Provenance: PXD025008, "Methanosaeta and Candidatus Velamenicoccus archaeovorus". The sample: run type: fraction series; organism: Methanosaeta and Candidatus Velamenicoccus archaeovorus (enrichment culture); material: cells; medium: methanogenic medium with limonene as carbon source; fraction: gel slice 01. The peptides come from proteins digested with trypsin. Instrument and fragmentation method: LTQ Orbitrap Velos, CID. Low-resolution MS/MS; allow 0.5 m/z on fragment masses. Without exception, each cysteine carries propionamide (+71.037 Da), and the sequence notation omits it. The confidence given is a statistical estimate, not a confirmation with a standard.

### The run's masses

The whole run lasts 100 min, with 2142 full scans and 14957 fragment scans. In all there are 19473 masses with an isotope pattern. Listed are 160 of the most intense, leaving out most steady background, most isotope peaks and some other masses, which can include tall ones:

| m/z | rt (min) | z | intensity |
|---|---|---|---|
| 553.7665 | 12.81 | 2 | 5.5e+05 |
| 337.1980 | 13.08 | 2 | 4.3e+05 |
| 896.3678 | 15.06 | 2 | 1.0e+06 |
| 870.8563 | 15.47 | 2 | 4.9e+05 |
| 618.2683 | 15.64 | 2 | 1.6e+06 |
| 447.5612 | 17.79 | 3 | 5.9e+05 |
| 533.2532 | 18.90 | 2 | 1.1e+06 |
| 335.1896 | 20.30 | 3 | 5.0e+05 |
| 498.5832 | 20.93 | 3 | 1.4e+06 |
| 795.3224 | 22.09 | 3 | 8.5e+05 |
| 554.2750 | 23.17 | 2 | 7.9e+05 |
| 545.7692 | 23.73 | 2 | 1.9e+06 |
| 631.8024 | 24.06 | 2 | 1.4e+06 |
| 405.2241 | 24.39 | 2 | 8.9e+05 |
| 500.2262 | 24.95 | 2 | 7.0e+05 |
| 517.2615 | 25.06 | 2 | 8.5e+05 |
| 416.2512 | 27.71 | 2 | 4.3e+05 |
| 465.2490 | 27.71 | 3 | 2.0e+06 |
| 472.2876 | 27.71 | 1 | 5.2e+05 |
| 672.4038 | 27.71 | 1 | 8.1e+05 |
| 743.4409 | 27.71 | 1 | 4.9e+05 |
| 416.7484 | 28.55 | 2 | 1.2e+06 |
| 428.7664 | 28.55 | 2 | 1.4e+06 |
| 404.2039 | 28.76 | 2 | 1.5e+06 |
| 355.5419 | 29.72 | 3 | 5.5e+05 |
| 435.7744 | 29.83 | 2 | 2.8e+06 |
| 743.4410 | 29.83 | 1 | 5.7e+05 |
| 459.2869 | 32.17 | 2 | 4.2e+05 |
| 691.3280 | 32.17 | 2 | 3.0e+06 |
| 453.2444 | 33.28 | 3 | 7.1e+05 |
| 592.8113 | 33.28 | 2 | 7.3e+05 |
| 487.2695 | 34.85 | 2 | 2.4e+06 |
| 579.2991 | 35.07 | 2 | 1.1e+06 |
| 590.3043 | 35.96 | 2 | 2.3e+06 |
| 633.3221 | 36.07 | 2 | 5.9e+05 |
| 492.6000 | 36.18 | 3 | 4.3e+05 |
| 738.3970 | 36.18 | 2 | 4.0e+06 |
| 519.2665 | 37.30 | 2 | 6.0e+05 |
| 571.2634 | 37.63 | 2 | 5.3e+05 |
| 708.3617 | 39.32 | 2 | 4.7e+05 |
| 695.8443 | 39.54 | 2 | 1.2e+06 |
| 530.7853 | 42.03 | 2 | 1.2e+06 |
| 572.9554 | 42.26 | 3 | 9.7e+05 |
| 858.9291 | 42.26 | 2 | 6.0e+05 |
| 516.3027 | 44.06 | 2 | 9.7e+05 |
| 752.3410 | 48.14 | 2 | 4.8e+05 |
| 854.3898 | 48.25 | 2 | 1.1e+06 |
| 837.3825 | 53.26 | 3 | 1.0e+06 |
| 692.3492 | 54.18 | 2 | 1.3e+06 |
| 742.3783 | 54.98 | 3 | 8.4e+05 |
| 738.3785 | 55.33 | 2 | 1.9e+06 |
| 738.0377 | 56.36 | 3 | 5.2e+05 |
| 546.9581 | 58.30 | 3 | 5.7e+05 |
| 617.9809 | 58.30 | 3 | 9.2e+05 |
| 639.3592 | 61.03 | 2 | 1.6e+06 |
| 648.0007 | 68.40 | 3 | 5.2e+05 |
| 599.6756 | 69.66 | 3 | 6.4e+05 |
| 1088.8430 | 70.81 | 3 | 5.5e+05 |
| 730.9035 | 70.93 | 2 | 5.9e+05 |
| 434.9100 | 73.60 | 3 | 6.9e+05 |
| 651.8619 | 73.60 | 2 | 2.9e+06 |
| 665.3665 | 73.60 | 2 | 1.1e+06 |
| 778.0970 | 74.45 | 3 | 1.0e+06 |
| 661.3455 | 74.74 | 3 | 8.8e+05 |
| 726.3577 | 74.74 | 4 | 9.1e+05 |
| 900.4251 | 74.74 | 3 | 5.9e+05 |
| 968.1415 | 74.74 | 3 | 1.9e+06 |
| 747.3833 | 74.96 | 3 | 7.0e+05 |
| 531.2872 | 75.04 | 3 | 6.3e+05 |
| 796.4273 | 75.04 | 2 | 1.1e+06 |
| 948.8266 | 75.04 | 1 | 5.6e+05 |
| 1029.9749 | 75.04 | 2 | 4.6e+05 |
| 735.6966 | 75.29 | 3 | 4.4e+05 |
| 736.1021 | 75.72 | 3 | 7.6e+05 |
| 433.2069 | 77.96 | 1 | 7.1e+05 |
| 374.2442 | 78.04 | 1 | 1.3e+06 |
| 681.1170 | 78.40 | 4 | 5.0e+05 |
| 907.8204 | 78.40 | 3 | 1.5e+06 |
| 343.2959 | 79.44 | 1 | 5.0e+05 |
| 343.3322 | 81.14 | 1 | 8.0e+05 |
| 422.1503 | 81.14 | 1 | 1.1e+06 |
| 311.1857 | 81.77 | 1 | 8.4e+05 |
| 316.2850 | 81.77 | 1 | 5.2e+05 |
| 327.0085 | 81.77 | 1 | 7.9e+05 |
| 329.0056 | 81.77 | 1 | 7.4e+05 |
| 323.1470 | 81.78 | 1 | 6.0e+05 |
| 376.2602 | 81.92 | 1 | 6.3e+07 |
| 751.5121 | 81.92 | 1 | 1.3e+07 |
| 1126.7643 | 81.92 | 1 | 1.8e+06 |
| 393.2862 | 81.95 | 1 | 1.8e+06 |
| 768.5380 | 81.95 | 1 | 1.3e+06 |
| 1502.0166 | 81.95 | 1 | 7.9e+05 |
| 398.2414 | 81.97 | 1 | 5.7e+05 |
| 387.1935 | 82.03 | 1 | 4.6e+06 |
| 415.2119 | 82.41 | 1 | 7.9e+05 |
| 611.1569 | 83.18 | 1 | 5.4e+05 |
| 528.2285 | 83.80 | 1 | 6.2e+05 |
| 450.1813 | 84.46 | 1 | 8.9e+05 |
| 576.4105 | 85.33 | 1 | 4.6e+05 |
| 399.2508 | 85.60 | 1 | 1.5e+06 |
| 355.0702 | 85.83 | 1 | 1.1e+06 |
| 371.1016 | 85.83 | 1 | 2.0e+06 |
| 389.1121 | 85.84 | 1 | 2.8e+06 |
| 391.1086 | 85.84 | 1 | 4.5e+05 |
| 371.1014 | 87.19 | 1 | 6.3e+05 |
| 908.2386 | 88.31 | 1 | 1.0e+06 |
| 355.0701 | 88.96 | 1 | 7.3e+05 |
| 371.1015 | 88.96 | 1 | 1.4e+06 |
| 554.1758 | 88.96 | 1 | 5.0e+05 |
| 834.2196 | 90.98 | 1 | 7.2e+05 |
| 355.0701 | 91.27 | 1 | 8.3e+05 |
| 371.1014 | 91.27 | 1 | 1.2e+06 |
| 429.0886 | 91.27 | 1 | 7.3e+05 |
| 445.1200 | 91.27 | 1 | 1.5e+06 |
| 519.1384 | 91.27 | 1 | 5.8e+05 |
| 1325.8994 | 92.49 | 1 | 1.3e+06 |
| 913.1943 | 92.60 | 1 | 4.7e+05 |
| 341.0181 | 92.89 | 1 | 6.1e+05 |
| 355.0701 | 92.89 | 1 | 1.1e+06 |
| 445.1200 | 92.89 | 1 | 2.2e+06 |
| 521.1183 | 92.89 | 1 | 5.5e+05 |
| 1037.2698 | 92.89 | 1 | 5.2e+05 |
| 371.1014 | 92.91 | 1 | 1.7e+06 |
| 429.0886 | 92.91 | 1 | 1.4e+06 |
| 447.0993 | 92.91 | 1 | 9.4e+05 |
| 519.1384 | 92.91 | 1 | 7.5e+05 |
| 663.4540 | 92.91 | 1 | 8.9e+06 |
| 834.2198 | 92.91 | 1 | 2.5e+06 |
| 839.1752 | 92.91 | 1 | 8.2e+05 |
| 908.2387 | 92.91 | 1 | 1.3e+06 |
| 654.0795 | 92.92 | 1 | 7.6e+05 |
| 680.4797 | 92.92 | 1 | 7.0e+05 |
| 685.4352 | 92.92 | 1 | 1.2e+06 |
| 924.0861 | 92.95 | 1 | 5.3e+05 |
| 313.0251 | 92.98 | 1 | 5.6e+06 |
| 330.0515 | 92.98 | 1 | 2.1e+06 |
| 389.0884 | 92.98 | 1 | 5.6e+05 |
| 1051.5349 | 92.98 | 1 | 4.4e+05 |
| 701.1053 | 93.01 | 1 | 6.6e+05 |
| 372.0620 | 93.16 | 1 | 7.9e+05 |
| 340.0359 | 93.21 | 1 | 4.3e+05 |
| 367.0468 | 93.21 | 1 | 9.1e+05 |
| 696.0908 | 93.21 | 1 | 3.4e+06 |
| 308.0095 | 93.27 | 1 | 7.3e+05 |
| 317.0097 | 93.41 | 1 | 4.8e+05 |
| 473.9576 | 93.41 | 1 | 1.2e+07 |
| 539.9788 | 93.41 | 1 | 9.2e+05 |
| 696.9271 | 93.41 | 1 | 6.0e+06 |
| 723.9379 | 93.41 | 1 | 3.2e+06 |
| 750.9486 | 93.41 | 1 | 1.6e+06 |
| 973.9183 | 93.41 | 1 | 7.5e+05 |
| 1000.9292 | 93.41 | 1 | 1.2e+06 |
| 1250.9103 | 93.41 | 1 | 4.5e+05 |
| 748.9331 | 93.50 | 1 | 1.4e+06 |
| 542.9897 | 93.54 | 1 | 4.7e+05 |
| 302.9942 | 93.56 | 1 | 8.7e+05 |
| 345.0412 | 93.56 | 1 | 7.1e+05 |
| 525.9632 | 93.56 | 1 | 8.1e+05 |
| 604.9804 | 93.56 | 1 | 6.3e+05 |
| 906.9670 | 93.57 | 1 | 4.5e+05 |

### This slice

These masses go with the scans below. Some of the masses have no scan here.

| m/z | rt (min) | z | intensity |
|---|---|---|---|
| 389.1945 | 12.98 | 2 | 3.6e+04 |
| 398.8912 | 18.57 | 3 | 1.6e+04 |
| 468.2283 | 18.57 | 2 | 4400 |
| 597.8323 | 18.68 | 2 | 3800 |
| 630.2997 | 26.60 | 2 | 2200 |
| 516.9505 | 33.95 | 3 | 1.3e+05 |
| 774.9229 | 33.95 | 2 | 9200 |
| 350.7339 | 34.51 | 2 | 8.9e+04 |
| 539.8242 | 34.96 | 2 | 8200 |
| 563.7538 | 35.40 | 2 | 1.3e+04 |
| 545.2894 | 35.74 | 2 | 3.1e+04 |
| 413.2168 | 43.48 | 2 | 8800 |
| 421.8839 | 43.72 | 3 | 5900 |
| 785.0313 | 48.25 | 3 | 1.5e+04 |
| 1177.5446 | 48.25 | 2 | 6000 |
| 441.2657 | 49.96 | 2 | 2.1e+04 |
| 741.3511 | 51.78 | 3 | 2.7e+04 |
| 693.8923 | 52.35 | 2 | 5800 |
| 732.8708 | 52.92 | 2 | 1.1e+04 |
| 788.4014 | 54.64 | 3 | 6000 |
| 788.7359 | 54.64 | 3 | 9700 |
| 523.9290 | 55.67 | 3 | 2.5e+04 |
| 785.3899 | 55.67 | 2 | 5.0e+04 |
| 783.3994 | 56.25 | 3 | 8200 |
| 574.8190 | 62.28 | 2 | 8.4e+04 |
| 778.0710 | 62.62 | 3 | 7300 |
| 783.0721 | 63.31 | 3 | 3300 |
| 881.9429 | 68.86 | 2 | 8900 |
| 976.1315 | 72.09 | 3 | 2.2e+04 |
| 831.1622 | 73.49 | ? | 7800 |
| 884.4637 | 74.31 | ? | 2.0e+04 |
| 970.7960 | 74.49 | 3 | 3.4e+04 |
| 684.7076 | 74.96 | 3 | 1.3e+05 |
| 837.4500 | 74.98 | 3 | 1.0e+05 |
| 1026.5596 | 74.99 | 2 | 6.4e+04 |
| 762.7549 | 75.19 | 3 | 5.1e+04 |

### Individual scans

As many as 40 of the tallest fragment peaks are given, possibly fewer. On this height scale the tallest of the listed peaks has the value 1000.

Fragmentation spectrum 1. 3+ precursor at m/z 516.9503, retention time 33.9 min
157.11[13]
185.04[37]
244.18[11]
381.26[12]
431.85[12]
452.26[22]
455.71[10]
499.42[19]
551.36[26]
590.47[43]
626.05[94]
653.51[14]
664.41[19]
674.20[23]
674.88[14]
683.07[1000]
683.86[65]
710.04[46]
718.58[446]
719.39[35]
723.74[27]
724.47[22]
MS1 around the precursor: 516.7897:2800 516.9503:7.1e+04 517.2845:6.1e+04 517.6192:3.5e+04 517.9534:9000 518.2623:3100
What it could be:
* IANAEVESALVAHPK (confidence 99%)
Explained peaks:
185.04	b2
244.18	y2
381.26	y3
452.26	y4
551.36	y5
590.47	y11²⁺
626.05	y12²⁺
664.41	y6
683.07	y13²⁺
718.58	y14²⁺

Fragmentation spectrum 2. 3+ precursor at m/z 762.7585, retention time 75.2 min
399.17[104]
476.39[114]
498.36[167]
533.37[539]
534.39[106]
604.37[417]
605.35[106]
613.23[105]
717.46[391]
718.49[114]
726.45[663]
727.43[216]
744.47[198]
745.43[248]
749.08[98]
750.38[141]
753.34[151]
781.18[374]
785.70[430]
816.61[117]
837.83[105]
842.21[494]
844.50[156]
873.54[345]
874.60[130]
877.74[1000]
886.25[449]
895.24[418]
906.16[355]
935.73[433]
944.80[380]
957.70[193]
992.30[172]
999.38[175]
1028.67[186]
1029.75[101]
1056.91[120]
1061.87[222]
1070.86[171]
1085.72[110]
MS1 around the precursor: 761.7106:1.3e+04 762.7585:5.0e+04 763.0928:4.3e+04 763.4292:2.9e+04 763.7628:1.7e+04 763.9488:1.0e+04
What it could be:
* VDALVDLPIYSGGLGVLAGDTIK (confidence 90%)
Explained peaks:
399.17	b4
476.39	y4
498.36	b5
533.37	y5
534.39	y5 13C
604.37	y6
605.35	y6 13C
613.23	b6 or b12-H2O²⁺
717.46	y7
718.49	y7 13C
726.45	b7
727.43	b7 13C
781.18	y16²⁺
785.70	b16²⁺
816.61	y8
837.83	y17²⁺
842.21	b17²⁺
873.54	y9
874.60	y9 13C
877.74	b18²⁺
895.24	y18²⁺
906.16	b19²⁺
944.80	y19²⁺
992.30	y20-H2O²⁺
1070.86	b22²⁺

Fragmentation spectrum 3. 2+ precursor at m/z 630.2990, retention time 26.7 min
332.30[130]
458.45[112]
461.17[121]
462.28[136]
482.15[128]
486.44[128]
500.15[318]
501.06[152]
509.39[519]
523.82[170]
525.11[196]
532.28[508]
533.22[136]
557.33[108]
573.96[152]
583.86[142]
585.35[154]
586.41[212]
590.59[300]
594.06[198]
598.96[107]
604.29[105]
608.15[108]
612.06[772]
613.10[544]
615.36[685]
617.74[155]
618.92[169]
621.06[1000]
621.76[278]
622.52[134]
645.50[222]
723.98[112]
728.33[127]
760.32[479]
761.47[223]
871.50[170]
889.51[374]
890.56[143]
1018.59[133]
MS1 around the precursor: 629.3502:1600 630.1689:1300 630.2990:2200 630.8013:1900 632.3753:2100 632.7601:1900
What it could be:
* [Gln->pyro-Glu]-QMKEDLAENAK (confidence 99%)
Explained peaks:
332.30	y3
461.17	y4
482.15	b4-H2O
500.15	b4
509.39	y9²⁺
532.28	y5
533.22	y5 13C
615.36	b5
621.06	parent-H2O²⁺
645.50	y6
728.33	b6
760.32	y7
761.47	y7 13C
871.50	y8-H2O
889.51	y8
890.56	y8 13C

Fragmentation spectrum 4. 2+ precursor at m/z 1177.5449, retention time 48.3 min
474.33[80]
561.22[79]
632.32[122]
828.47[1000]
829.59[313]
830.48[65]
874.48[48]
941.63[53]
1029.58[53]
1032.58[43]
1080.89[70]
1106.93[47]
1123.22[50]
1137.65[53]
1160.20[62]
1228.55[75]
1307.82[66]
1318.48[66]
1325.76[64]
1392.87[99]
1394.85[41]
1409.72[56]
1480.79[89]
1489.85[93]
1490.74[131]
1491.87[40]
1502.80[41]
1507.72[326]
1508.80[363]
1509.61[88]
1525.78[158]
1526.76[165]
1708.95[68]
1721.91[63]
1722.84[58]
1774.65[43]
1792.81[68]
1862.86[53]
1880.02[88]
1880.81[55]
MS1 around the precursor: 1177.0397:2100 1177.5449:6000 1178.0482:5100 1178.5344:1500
What it could be:
* DGTEIEGATSNSYSIPVASPSDR with an M+1 precursor (confidence 90%)
Explained peaks:
474.33	y4
561.22	y5
632.32	y6
828.47	y8
829.59	y8 13C
874.48	b9
941.63	y9
1307.82	b13-H2O
1325.76	b13
1392.87	y13
1394.85	b14-H2O
1507.72	b15-H2O
1508.80	b15-NH3
1509.61	b15-NH3 13C
1525.78	b15
1526.76	b15 13C
1708.95	y17
1721.91	b17
1722.84	b17 13C
1792.81	b18
1862.86	b19-NH3
1880.02	b19

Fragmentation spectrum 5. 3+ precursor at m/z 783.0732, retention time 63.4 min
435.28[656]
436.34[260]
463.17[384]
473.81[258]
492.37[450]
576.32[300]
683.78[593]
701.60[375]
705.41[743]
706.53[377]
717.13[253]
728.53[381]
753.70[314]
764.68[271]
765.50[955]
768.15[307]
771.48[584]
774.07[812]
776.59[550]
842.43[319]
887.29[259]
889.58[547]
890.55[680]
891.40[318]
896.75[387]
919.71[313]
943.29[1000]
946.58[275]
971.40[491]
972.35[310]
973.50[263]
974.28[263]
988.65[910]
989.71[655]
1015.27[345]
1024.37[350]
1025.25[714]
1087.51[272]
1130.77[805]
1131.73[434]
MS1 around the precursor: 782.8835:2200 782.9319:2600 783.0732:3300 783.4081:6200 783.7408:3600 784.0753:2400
What it could be:
* GVVIEDPKSTFIDPAAMIGSGSR (confidence 90%)
Explained peaks:
463.17	y5
473.81	y10²⁺
576.32	y6
701.60	b13²⁺
943.29	b18²⁺
946.58	y10
971.40	b19²⁺
1015.27	b20²⁺

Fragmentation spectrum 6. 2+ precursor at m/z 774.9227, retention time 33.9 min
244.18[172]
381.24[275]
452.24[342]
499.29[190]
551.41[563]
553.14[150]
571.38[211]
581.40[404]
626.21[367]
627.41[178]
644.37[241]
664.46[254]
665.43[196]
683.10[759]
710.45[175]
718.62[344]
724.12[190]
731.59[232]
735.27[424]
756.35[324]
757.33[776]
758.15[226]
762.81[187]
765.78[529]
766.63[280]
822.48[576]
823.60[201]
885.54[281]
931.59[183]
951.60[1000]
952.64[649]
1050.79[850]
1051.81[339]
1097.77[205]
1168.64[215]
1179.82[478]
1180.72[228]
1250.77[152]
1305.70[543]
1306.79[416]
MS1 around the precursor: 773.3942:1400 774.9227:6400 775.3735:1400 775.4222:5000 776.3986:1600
Same neutral mass as scan 1, at another charge and at about the same time. The peaks in common include scan 1's y2, y3, y4, y5, y6, y12²⁺, y13²⁺ and y14²⁺.
What it could be:
* IANAEVESALVAHPK (confidence 99%)
Explained peaks:
244.18	y2
381.24	y3
452.24	y4
499.29	b5
551.41	y5
581.40	b6-NH3 or y11-H2O²⁺
626.21	y12²⁺
664.46	y6
683.10	y13²⁺
710.45	b7-NH3
718.62	y14²⁺
765.78	parent-H2O²⁺
822.48	y8
823.60	y8 13C
885.54	b9
951.60	y9
952.64	y9 13C
1050.79	y10
1051.81	y10 13C
1097.77	b11
1168.64	b12
1179.82	y11
1180.72	y11 13C
1250.77	y12
1305.70	b13
1306.79	b13 13C

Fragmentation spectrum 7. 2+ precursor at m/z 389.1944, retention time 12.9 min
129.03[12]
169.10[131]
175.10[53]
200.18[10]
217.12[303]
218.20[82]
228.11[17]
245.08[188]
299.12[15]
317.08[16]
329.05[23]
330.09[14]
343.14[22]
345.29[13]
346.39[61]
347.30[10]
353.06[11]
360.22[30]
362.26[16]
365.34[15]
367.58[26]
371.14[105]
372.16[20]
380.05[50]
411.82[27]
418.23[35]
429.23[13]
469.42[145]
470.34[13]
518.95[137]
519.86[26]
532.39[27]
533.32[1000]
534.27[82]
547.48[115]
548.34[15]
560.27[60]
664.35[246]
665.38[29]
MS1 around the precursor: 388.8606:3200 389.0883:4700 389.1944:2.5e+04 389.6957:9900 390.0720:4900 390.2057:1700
What it could be:
* IMDAEAK (confidence 99%)
Explained peaks:
217.12	a2
218.20	y2
245.08	b2
343.14	b3-NH3
360.22	b3
418.23	y4
532.39	a5
533.32	y5
534.27	y5 13C
560.27	b5
664.35	y6
665.38	y6 13C

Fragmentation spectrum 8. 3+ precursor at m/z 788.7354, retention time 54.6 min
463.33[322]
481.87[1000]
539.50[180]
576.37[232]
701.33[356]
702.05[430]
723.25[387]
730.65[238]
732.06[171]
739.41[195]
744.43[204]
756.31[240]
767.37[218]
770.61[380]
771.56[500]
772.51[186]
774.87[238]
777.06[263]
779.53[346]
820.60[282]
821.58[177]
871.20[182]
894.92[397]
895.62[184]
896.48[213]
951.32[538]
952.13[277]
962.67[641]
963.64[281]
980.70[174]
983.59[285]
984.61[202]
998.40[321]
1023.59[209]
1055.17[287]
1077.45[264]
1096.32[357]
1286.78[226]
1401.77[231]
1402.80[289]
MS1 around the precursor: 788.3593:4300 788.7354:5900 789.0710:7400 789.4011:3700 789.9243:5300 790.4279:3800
What it could be:
* GVVIEDPKSTFIDPAAM[Oxidation]IGSGSR with an M+1 precursor (confidence 90%)
Explained peaks:
463.33	y5
481.87	y10²⁺
539.50	y11²⁺
576.37	y6
701.33	b13²⁺
723.25	y7
820.60	b8-H2O
821.58	b8-H2O 13C
894.92	b17²⁺
951.32	b18²⁺
962.67	y10
963.64	y10 13C
998.40	y19²⁺
1077.45	y11
1286.78	b12
1401.77	b13

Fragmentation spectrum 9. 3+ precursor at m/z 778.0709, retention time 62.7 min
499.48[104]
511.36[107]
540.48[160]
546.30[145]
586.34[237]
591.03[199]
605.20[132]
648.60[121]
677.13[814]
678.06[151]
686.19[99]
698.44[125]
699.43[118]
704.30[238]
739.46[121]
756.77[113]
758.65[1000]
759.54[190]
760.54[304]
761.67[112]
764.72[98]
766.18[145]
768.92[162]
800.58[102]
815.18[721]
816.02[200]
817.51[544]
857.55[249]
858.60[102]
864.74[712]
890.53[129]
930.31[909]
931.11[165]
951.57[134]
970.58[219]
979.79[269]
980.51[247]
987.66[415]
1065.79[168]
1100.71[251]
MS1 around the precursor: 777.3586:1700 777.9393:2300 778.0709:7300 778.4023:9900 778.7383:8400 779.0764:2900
What it could be:
* DSGDVMVLYGDTPLIRPQTVR (confidence 99%)
Explained peaks:
540.48	y9²⁺
591.03	y10²⁺
605.20	b6
648.60	y11²⁺
677.13	y12²⁺
704.30	b7
739.46	y6-NH3
758.65	y13²⁺
815.18	y14²⁺
817.51	b8
864.74	y15²⁺
930.31	y16²⁺
970.58	b18-H2O²⁺ or y17-H2O²⁺
979.79	y17²⁺ or b18²⁺
980.51	b9
1065.79	y19²⁺

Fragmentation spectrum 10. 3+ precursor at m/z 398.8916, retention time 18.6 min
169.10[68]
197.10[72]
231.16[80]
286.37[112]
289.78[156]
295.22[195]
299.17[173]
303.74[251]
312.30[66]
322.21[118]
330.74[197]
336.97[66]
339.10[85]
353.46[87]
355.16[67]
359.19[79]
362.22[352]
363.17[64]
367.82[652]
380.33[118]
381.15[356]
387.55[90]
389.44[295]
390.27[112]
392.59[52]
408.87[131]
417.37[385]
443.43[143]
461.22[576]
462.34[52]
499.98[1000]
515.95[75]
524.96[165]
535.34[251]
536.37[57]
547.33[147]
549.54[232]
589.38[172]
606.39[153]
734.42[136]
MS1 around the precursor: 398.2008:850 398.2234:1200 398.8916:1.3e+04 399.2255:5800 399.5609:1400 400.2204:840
What it could be:
* NHIGIAQVSQK (confidence 99%)
Explained peaks:
231.16	y4²⁺
286.37	y5-H2O²⁺
303.74	b6²⁺
330.74	y6²⁺
362.22	y3
363.17	y3 13C
367.82	b7²⁺
387.55	y7²⁺
417.37	b8²⁺
461.22	y4
462.34	y4 13C
515.95	b10-H2O²⁺
524.96	b10²⁺
535.34	b5
536.37	b5 13C
589.38	y5
606.39	b6
734.42	b7

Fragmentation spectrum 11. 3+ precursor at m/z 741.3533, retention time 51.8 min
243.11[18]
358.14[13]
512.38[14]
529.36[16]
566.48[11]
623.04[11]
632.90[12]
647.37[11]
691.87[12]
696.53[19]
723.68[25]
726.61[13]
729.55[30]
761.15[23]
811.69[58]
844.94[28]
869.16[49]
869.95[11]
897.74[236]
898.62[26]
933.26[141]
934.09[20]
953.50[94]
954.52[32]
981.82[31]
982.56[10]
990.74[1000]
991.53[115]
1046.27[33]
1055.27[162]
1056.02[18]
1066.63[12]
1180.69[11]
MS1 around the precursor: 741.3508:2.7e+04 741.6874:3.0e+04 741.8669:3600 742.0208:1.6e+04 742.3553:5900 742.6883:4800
What it could be:
* IEDAGDTEFLSGQQVDRWR (confidence 99%)
Explained peaks:
761.15	y12²⁺
811.69	y13²⁺
869.16	y14²⁺
897.74	y15²⁺
933.26	y16²⁺
990.74	y17²⁺
1046.27	y18-H2O²⁺
1055.27	y18²⁺

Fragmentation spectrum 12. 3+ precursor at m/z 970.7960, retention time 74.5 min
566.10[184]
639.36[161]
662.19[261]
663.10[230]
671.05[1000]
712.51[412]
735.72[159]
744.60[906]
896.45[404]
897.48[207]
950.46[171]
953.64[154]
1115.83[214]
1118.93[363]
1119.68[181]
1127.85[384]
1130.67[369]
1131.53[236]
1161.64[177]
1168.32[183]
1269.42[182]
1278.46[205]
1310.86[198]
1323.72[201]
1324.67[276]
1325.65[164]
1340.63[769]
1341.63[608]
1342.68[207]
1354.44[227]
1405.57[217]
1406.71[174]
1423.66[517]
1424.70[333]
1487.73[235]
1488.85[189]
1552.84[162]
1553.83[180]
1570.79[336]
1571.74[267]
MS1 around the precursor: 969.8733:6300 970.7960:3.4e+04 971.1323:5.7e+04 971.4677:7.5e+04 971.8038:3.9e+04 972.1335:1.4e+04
What it could be:
* ELITTVNDSGMYVFPIYANTDFQSGK (confidence 90%)
Explained peaks:
639.36	b6-H2O
671.05	y12²⁺
712.51	b13²⁺
744.60	y13²⁺
896.45	y8
897.48	y8 13C
950.46	y9-NH3
1115.83	b20²⁺
1127.85	y20²⁺
1130.67	y10
1131.53	y10 13C
1161.64	b11
1168.32	y21-H2O²⁺
1278.46	y23²⁺
1310.86	b23²⁺
1323.72	y12-NH3
1324.67	b12
1325.65	b12 13C
1340.63	y12
1341.63	y12 13C
1354.44	b24²⁺
1423.66	b13
1424.70	b13 13C
1487.73	y13
1488.85	y13 13C
1570.79	b14
1571.74	b14 13C

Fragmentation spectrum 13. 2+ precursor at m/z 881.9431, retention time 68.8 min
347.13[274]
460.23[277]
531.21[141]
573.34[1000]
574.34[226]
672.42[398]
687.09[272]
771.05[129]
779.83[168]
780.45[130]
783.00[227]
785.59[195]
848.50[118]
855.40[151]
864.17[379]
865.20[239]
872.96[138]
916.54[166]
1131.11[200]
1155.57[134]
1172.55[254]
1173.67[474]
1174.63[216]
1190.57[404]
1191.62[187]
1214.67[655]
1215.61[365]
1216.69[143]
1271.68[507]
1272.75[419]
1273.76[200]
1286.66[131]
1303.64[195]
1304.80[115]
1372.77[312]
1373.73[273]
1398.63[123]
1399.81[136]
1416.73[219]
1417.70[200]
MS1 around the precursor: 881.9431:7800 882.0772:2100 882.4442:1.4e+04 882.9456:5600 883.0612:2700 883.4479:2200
What it could be:
* GFGETGPSNMLVLIDGR (confidence 99%)
Explained peaks:
347.13	y3
460.23	y4
531.21	b6-H2O
573.34	y5
574.34	y5 13C
672.42	y6
687.09	y13²⁺
771.05	y15-H2O²⁺
779.83	y15²⁺
785.59	y7
872.96	parent-H2O²⁺
916.54	y8
1172.55	b12-H2O
1190.57	b12
1191.62	b12 13C
1214.67	y11
1215.61	y11 13C
1271.68	y12
1272.75	y12 13C
1286.66	b13-NH3
1303.64	b13
1304.80	b13 13C
1372.77	y13
1373.73	y13 13C
1398.63	b14-H2O
1416.73	b14
1417.70	b14 13C

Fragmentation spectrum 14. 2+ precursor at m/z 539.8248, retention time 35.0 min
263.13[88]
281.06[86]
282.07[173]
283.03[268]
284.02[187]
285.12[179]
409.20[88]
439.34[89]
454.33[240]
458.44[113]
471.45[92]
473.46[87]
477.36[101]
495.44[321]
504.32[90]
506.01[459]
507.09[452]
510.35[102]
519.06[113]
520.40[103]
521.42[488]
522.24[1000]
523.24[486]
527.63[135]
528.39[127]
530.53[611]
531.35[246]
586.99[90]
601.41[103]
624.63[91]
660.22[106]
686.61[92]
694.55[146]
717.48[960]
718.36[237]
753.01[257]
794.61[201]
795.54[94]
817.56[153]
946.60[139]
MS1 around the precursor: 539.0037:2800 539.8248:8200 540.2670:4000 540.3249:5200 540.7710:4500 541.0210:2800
What it could be: no reliable match

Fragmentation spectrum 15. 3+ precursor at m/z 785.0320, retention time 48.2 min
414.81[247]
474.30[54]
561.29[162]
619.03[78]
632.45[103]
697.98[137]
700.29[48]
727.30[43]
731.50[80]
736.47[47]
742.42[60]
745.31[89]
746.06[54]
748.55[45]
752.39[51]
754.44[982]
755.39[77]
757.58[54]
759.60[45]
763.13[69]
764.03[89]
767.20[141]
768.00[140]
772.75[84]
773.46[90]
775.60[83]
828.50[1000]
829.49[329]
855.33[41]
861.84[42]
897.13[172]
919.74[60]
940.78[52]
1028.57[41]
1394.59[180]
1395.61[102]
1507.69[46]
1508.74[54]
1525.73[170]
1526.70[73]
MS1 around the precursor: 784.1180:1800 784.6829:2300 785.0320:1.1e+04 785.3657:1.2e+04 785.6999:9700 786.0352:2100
What it could be:
* DGTEIEGATSNSYSIPVASPSDR (confidence 90%)
Explained peaks:
414.81	y8²⁺
474.30	y4
561.29	y5
632.45	y6
697.98	b14-H2O²⁺
731.50	y7
754.44	b15-H2O²⁺
773.46	b8
828.50	y8
829.49	y8 13C
855.33	y17²⁺
897.13	b18²⁺
919.74	y18²⁺
940.78	b19²⁺
1028.57	y10
1394.59	b14-H2O
1395.61	b14-H2O 13C
1507.69	b15-H2O
1508.74	b15-NH3
1525.73	b15
1526.70	b15 13C

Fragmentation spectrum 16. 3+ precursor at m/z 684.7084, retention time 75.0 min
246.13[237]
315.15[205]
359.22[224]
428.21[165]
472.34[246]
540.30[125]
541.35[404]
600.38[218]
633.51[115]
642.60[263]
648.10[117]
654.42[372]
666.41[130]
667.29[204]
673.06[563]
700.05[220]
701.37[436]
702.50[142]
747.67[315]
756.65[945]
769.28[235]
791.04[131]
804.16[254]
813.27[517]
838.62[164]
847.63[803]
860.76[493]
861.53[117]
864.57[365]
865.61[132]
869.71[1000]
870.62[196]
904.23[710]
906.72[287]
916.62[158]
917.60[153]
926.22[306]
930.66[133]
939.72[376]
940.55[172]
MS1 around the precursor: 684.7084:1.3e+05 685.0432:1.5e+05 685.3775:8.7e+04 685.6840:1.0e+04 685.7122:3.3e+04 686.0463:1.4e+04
What it could be:
* NSILILDFGSQYTQLIAR (confidence 99%)
Explained peaks:
246.13	y2
315.15	b3
359.22	y3
428.21	b4
472.34	y4
540.30	y9²⁺
541.35	b5
600.38	y5
633.51	y11-H2O²⁺
642.60	y11²⁺
654.42	b6
667.29	b12-H2O²⁺
700.05	y12²⁺
701.37	y6
702.50	y6 13C
756.65	y13²⁺
791.04	b14²⁺
804.16	y14-H2O²⁺
813.27	y14²⁺
838.62	b15-H2O²⁺
847.63	b15²⁺
864.57	y7
865.61	y7 13C
869.71	y15²⁺
904.23	b16²⁺
916.62	b8
926.22	y16²⁺
930.66	b17-H2O²⁺
939.72	b17²⁺

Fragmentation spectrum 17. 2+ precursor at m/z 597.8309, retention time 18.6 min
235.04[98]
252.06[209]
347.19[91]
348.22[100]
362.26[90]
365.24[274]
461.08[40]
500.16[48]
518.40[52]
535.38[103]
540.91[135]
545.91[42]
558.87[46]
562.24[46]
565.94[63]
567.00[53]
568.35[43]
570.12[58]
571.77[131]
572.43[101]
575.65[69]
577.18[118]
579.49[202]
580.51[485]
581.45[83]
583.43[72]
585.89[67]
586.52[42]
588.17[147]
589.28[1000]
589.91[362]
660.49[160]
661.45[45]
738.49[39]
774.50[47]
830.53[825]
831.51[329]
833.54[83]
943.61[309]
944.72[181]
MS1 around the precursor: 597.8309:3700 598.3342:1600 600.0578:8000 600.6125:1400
What it could be:
* NHIGIAQVSQK (confidence 99%)
Explained peaks:
235.04	b2-NH3
252.06	b2
347.19	b3-H2O
348.22	b3-NH3
362.26	y3
365.24	b3
518.40	b5-NH3
535.38	b5
540.91	y10²⁺
572.43	y5-NH3
660.49	y6
661.45	y6 13C
830.53	y8
831.51	y8 13C
833.54	b8
943.61	y9
944.72	y9 13C

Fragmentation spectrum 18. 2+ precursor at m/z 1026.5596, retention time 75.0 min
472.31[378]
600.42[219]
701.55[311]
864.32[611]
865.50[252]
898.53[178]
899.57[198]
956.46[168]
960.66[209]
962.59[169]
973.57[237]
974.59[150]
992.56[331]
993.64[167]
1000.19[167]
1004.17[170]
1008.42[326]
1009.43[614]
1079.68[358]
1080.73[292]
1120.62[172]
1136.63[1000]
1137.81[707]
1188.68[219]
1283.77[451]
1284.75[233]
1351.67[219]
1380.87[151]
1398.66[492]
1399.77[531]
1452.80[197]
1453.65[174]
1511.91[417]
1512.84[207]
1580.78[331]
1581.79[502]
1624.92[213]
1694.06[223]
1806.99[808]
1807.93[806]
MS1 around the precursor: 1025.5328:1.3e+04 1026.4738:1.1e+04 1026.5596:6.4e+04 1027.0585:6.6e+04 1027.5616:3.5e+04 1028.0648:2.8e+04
The same neutral mass as scan 16, in a different charge state and at about the same time. The peaks in common include scan 16's y4, y5 and y6.
What it could be:
* NSILILDFGSQYTQLIAR (confidence 99%)
Explained peaks:
472.31	y4
600.42	y5
701.55	y6
898.53	b8-H2O
899.57	b8-NH3
956.46	b9-NH3
960.66	y17-H2O²⁺
973.57	b9
992.56	y8
993.64	y8 13C
1079.68	y9
1080.73	y9 13C
1136.63	y10
1137.81	y10 13C
1188.68	b11
1283.77	y11
1284.75	y11 13C
1351.67	b12
1398.66	y12
1399.77	y12 13C
1452.80	b13
1453.65	b13 13C
1511.91	y13
1512.84	y13 13C
1580.78	b14
1624.92	y14
1694.06	b15
1806.99	b16
1807.93	b16 13C

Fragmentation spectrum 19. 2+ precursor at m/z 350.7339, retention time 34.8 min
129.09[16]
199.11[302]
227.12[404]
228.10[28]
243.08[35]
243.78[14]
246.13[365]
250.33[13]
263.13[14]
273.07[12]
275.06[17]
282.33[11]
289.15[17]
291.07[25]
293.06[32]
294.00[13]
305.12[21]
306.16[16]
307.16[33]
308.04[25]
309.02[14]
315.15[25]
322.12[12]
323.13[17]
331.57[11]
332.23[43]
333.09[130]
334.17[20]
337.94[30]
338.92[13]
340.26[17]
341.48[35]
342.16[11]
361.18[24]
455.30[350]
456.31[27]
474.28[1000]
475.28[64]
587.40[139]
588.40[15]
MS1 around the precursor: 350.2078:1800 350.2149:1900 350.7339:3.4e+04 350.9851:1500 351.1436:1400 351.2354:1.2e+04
What it could be: no peptide assigned

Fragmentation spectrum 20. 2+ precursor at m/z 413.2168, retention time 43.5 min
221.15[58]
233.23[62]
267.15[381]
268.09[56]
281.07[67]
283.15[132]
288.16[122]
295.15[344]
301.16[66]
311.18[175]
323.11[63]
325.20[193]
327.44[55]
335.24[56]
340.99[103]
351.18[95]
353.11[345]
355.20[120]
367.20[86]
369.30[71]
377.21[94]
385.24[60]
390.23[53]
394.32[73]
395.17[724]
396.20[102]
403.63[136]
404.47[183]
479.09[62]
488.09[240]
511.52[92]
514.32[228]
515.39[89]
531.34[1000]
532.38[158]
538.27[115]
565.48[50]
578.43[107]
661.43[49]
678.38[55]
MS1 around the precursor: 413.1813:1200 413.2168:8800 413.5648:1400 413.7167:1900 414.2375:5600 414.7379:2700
What it could be:
* FFGADLR (confidence 95%)
Explained peaks:
267.15	a2
288.16	y2
295.15	b2
385.24	y3-H2O
404.47	parent-H2O²⁺
514.32	y5-NH3
515.39	y5-NH3 13C
531.34	y5
532.38	y5 13C
538.27	b5
661.43	y6-NH3
678.38	y6

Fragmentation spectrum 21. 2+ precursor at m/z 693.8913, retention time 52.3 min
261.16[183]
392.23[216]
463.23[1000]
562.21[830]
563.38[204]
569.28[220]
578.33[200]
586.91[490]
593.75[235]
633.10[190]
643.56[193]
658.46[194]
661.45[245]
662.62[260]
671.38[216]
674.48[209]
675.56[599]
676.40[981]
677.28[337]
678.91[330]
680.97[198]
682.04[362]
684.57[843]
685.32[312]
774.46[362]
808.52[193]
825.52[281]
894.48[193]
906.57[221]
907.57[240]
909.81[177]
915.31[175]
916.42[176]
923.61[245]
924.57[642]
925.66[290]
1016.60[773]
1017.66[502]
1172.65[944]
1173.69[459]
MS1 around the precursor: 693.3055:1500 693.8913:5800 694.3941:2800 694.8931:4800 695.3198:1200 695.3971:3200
What it could be:
* TLGVNQLVVAMNK (confidence 99%)
Explained peaks:
261.16	y2
392.23	y3
463.23	y4
562.21	y5
563.38	y5 13C
586.91	y11²⁺
643.56	y12²⁺
661.45	y6
684.57	parent-H2O²⁺
774.46	y7
808.52	b8-NH3
825.52	b8
906.57	b9-H2O
907.57	b9-NH3
924.57	b9
925.66	b9 13C
1016.60	y9
1017.66	y9 13C
1172.65	y11
1173.69	y11 13C

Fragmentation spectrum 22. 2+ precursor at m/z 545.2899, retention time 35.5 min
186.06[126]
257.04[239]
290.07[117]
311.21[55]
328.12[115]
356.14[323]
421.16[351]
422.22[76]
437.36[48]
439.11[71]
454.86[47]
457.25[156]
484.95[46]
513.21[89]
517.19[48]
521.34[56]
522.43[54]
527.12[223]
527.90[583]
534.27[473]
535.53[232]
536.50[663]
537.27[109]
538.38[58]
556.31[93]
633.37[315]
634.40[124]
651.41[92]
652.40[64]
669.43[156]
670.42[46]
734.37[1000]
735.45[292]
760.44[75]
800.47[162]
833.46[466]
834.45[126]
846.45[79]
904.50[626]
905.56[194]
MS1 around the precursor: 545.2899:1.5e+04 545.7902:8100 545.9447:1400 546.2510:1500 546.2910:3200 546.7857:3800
What it could be:
* GQAVTVLMDR (confidence 99%)
Explained peaks:
186.06	b2
257.04	b3
290.07	y2
328.12	a4
356.14	b4
421.16	y3
422.22	y3 13C
439.11	b5-H2O
457.25	b5
534.27	y4
536.50	parent-H2O²⁺
556.31	b6
633.37	y5
634.40	y5 13C
651.41	b7-H2O
669.43	b7
670.42	b7 13C
734.37	y6
735.45	y6 13C
800.47	b8
833.46	y7
834.45	y7 13C
904.50	y8
905.56	y8 13C

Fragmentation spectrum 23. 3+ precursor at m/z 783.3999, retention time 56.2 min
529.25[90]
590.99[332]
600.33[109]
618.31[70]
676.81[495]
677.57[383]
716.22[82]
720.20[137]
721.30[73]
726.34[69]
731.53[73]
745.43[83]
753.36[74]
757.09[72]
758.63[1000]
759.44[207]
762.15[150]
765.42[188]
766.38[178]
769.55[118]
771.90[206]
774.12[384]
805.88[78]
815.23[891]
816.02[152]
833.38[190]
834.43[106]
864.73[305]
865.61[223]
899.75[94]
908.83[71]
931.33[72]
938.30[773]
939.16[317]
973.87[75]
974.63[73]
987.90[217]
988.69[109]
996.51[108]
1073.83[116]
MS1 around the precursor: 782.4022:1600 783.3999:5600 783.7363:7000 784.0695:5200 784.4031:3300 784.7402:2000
Relative to scan 9, the neutral mass is about 15.99 Da heavier. Shared peaks include scan 9's y10²⁺, y12²⁺, y13²⁺, y14²⁺ and y15²⁺. Shifted by that mass, divided by the ion's charge: scan 9's b7 to 720.20, b8 to 833.38, b9 to 996.51, y16²⁺ to 938.30, y19²⁺ to 1073.83.
What it could be:
* DSGDVM[Oxidation]VLYGDTPLIRPQTVR (confidence 90%)
Explained peaks:
590.99	y10²⁺
600.33	y5
676.81	y12²⁺
716.22	y19³⁺
720.20	b7
721.30	b7 13C
731.53	b14-H2O²⁺
745.43	y20³⁺
758.63	y13²⁺
805.88	y14-H2O²⁺
815.23	y14²⁺
833.38	b8
834.43	b8 13C
864.73	y15²⁺
938.30	y16²⁺
987.90	y17²⁺ or b18²⁺
996.51	b9
1073.83	y19²⁺

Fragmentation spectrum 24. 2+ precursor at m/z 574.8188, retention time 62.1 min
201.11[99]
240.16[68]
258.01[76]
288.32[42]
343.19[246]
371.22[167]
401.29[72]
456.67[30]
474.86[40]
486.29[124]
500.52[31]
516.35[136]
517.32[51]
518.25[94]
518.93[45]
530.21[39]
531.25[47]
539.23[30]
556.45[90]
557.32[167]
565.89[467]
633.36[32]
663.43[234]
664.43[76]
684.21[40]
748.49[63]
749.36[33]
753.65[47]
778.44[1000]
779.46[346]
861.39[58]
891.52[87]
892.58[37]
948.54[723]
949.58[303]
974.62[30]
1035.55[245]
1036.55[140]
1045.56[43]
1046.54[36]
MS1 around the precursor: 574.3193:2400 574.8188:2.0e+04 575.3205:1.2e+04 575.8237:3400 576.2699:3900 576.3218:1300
What it could be:
* ISGIDFDIIR (confidence 99%)
Explained peaks:
201.11	b2
240.16	b3-H2O
288.32	y2
343.19	a4
371.22	b4
401.29	y3
474.86	y8²⁺
486.29	b5
516.35	y4
517.32	y4 13C
518.25	y9²⁺
565.89	parent-H2O²⁺
633.36	b6
663.43	y5
664.43	y5 13C
748.49	b7
749.36	b7 13C
778.44	y6
779.46	y6 13C
861.39	b8
891.52	y7
892.58	y7 13C
948.54	y8
949.58	y8 13C
974.62	b9
1035.55	y9
1036.55	y9 13C

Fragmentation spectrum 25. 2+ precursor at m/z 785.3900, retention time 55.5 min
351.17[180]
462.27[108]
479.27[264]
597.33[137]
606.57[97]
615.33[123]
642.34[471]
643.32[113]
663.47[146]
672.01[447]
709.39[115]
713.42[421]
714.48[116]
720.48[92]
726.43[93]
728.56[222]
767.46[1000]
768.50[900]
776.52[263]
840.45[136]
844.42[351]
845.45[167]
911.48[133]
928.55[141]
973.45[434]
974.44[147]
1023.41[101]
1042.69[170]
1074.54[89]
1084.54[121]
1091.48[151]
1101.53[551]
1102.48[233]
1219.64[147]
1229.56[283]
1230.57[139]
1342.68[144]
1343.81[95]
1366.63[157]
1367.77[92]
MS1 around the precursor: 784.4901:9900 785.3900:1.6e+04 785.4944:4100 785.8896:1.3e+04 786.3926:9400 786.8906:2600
What it could be:
* LNLQQEMAYQFGK (confidence 99%)
Explained peaks:
351.17	y3
462.27	y4-NH3
479.27	y4
597.33	b5
615.33	y10²⁺
642.34	y5
643.32	y5 13C
672.01	y11²⁺
709.39	b6-NH3
713.42	y6
714.48	y6 13C
726.43	b6
776.52	parent-H2O²⁺
840.45	b7-NH3
844.42	y7
845.45	y7 13C
911.48	b8-NH3
928.55	b8
973.45	y8
974.44	y8 13C
1074.54	b9-NH3
1084.54	y9-NH3
1091.48	b9
1101.53	y9
1102.48	y9 13C
1219.64	b10
1229.56	y10
1230.57	y10 13C
1342.68	y11
1343.81	y11 13C
1366.63	b11
1367.77	b11 13C

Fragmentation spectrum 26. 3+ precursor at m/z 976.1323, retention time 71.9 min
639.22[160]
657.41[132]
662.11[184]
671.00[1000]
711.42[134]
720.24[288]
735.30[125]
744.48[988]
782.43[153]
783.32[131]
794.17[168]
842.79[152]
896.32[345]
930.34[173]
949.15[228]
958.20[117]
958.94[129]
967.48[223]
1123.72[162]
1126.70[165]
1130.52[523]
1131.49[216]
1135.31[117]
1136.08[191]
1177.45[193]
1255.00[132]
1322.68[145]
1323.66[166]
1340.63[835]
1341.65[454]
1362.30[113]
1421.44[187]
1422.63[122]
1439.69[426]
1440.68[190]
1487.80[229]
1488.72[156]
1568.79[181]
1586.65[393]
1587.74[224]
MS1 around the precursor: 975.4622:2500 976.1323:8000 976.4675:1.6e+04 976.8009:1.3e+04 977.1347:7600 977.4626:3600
Compared with scan 12, this peptide measures about 16.01 Da heavier. Shared peaks include scan 12's y8, y10, y13 and y13²⁺. Moved by the same mass, divided by the ion's charge: that scan's b11 to 1177.45, b13 to 1439.69, b13²⁺ to 720.24, b20²⁺ to 1123.72, b24²⁺ to 1362.30.
What it could be:
* ELITTVNDSGM[Oxidation]YVFPIYANTDFQSGK (confidence 90%)
Explained peaks:
657.41	b6
671.00	y12²⁺ or b12²⁺
711.42	b13-H2O²⁺
720.24	b13²⁺
744.48	y13²⁺
782.43	y7
794.17	y14²⁺ or b14²⁺
842.79	b15²⁺
896.32	y8
949.15	y16²⁺
967.48	y9
1123.72	b20²⁺
1126.70	y20-H2O²⁺
1130.52	y10
1131.49	y10 13C
1135.31	y20²⁺
1177.45	b11
1255.00	b22²⁺
1322.68	y12-H2O or b12-H2O
1323.66	y12-NH3 or b12-NH3
1340.63	y12 or b12
1362.30	b24²⁺
1439.69	b13
1440.68	b13 13C
1487.80	y13
1488.72	y13 13C
1568.79	b14-H2O or y14-H2O
1586.65	b14 or y14

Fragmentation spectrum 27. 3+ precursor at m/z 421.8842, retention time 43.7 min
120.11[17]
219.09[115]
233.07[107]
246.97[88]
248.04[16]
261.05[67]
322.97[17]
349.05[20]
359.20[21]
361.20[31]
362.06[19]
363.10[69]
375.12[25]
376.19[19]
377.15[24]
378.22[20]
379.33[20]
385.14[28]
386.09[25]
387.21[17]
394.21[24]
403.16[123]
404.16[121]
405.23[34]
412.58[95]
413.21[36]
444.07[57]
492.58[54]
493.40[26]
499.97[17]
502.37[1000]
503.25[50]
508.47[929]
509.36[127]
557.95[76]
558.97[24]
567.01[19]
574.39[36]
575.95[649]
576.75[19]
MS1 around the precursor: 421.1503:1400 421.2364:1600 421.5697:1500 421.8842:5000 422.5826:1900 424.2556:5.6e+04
What it could be:
* IFGSHFDELAK (confidence 40%)
Explained peaks:
233.07	a2
261.05	b2
403.16	b7²⁺
502.37	y9²⁺
575.95	y10²⁺

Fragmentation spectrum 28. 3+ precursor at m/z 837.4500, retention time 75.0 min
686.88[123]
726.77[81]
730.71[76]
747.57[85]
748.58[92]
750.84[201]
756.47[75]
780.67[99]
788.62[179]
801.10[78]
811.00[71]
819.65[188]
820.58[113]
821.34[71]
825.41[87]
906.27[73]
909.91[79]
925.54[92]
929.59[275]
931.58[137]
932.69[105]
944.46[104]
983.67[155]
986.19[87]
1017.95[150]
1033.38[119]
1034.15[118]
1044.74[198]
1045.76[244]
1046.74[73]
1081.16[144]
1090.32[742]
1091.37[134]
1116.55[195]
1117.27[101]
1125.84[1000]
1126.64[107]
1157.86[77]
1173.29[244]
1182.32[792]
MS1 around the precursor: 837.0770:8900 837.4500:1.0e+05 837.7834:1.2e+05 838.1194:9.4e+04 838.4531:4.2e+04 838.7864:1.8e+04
What it could be:
* SIEPLIAQGLTTQDEVDRVLALE (confidence 65%)
Explained peaks:
906.27	b17²⁺
929.59	y17²⁺
986.19	y18²⁺
1090.32	b20²⁺
1125.84	b21²⁺
1173.29	b22-H2O²⁺
1182.32	b22²⁺

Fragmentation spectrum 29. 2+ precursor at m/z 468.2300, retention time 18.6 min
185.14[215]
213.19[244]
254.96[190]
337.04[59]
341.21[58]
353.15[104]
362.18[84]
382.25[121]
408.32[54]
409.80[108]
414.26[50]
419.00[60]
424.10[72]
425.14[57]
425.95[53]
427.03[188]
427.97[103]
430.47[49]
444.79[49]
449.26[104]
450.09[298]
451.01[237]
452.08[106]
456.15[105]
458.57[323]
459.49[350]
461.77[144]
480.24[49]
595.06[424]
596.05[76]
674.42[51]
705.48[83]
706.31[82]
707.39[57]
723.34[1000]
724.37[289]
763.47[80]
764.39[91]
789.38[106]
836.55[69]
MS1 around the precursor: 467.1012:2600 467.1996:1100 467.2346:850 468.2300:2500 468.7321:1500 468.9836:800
What it could be:
* VLQDMSDK (confidence 99%)
Explained peaks:
185.14	a2
213.19	b2
341.21	b3
353.15	y6-H2O²⁺
362.18	y6²⁺
409.80	y7-H2O²⁺
456.15	b4
459.49	parent-H2O²⁺
480.24	y4
674.42	b6
723.34	y6
724.37	y6 13C
789.38	b7
836.55	y7

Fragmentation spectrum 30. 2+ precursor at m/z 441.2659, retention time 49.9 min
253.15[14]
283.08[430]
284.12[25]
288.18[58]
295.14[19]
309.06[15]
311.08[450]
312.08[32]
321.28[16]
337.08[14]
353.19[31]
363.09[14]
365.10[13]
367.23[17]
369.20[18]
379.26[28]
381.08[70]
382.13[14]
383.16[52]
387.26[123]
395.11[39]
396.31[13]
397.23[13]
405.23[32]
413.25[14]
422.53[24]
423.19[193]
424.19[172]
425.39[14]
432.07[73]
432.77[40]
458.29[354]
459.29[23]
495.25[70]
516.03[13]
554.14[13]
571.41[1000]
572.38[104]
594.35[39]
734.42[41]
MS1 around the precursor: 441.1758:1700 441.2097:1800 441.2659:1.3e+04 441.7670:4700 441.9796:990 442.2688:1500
What it could be:
* FYLAVIR (confidence 98%)
Explained peaks:
283.08	a2
288.18	y2
311.08	b2
387.26	y3
424.19	b3
425.39	b3 13C
458.29	y4
459.29	y4 13C
495.25	b4
571.41	y5
572.38	y5 13C
594.35	b5
734.42	y6

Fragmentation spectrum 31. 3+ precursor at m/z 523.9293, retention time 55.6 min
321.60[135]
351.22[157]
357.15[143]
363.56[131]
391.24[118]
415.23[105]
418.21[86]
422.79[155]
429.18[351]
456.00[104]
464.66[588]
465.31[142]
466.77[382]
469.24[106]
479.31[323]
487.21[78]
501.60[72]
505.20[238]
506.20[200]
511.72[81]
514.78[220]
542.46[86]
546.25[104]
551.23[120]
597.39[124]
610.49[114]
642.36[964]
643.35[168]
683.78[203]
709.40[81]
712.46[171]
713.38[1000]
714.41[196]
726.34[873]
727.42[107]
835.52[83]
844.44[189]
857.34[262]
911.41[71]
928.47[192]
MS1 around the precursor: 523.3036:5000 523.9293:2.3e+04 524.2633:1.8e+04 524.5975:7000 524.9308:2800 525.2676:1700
Same neutral mass as scan 25, at another charge and at about the same time. Recurring here: that scan's b5, b6, b8, y3, y4, y5, y6 and y7.
What it could be:
* LNLQQEMAYQFGK (confidence 99%)
Explained peaks:
351.22	y3
357.15	y6²⁺
422.79	y7²⁺
429.18	b7²⁺
464.66	b8²⁺
469.24	b4
479.31	y4
487.21	y8²⁺
542.46	y9-H2O²⁺
546.25	b9²⁺
551.23	y9²⁺
597.39	b5
610.49	b10²⁺
642.36	y5
643.35	y5 13C
683.78	b11²⁺
712.46	b12²⁺
713.38	y6
714.41	y6 13C
726.34	b6
727.42	b6 13C
844.44	y7
857.34	b7
911.41	b8-NH3
928.47	b8

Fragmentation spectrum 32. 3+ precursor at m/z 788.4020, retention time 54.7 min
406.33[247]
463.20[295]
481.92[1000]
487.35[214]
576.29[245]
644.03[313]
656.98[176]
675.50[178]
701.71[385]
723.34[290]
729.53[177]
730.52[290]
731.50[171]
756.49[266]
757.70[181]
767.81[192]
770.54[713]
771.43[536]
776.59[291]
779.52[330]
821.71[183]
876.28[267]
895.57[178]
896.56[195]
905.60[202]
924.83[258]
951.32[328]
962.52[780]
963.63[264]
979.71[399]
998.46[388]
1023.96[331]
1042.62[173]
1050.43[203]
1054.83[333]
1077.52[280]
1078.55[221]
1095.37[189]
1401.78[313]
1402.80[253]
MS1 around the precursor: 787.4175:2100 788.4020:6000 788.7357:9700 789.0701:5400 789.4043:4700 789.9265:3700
Compared with scan 5, the neutral mass is about 15.99 Da heavier. Recurring here: that scan's b13²⁺, y5 and y6. Moved by the same mass, divided by the ion's charge: that scan's b18²⁺ to 951.32, b19²⁺ to 979.71, y10 to 962.52, y10²⁺ to 481.92.
What it could be:
* GVVIEDPKSTFIDPAAM[Oxidation]IGSGSR (confidence 90%)
Explained peaks:
406.33	y4
463.20	y5
481.92	y10²⁺
576.29	y6
644.03	b12²⁺
701.71	b13²⁺
723.34	y7
776.59	b15-H2O²⁺
876.28	y17²⁺
951.32	b18²⁺
962.52	y10
963.63	y10 13C
979.71	b19²⁺
998.46	y19²⁺
1042.62	b21-H2O²⁺
1054.83	y20²⁺
1077.52	y11
1078.55	y11 13C
1095.37	b22²⁺ or y21-H2O²⁺
1401.78	b13
1402.80	b13 13C

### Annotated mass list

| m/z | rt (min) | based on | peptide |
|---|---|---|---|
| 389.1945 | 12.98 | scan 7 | IMDAEAK |
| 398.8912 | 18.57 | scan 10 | NHIGIAQVSQK |
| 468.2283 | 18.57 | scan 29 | VLQDMSDK |
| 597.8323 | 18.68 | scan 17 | NHIGIAQVSQK |
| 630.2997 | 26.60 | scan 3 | [Gln->pyro-Glu]-QMKEDLAENAK |
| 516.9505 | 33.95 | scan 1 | IANAEVESALVAHPK |
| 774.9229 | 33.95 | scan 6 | IANAEVESALVAHPK |
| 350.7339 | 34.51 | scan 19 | unknown |
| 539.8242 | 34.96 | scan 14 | unknown |
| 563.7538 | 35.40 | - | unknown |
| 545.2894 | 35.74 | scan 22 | GQAVTVLMDR |
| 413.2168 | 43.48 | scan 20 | FFGADLR |
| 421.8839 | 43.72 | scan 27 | IFGSHFDELAK (only a guess) |
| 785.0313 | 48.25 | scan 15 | DGTEIEGATSNSYSIPVASPSDR |
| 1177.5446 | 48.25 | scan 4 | DGTEIEGATSNSYSIPVASPSDR with an M+1 precursor |
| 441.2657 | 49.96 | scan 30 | FYLAVIR |
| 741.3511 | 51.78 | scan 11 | IEDAGDTEFLSGQQVDRWR |
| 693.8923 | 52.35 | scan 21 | TLGVNQLVVAMNK |
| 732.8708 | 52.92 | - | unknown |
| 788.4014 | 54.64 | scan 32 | GVVIEDPKSTFIDPAAM[Oxidation]IGSGSR |
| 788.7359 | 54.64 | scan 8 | GVVIEDPKSTFIDPAAM[Oxidation]IGSGSR with an M+1 precursor |
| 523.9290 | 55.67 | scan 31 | LNLQQEMAYQFGK |
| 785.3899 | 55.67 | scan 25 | LNLQQEMAYQFGK |
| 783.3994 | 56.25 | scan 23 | DSGDVM[Oxidation]VLYGDTPLIRPQTVR |
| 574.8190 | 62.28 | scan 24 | ISGIDFDIIR |
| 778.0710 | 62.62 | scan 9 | DSGDVMVLYGDTPLIRPQTVR |
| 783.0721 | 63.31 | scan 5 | GVVIEDPKSTFIDPAAMIGSGSR |
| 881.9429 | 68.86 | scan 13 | GFGETGPSNMLVLIDGR |
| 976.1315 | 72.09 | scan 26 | ELITTVNDSGM[Oxidation]YVFPIYANTDFQSGK |
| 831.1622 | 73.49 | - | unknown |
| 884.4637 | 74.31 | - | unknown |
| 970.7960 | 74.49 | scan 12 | ELITTVNDSGMYVFPIYANTDFQSGK |
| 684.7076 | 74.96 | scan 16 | NSILILDFGSQYTQLIAR |
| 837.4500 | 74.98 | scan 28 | SIEPLIAQGLTTQDEVDRVLALE (uncertain) |
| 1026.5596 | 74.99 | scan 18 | NSILILDFGSQYTQLIAR |
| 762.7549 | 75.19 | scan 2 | VDALVDLPIYSGGLGVLAGDTIK |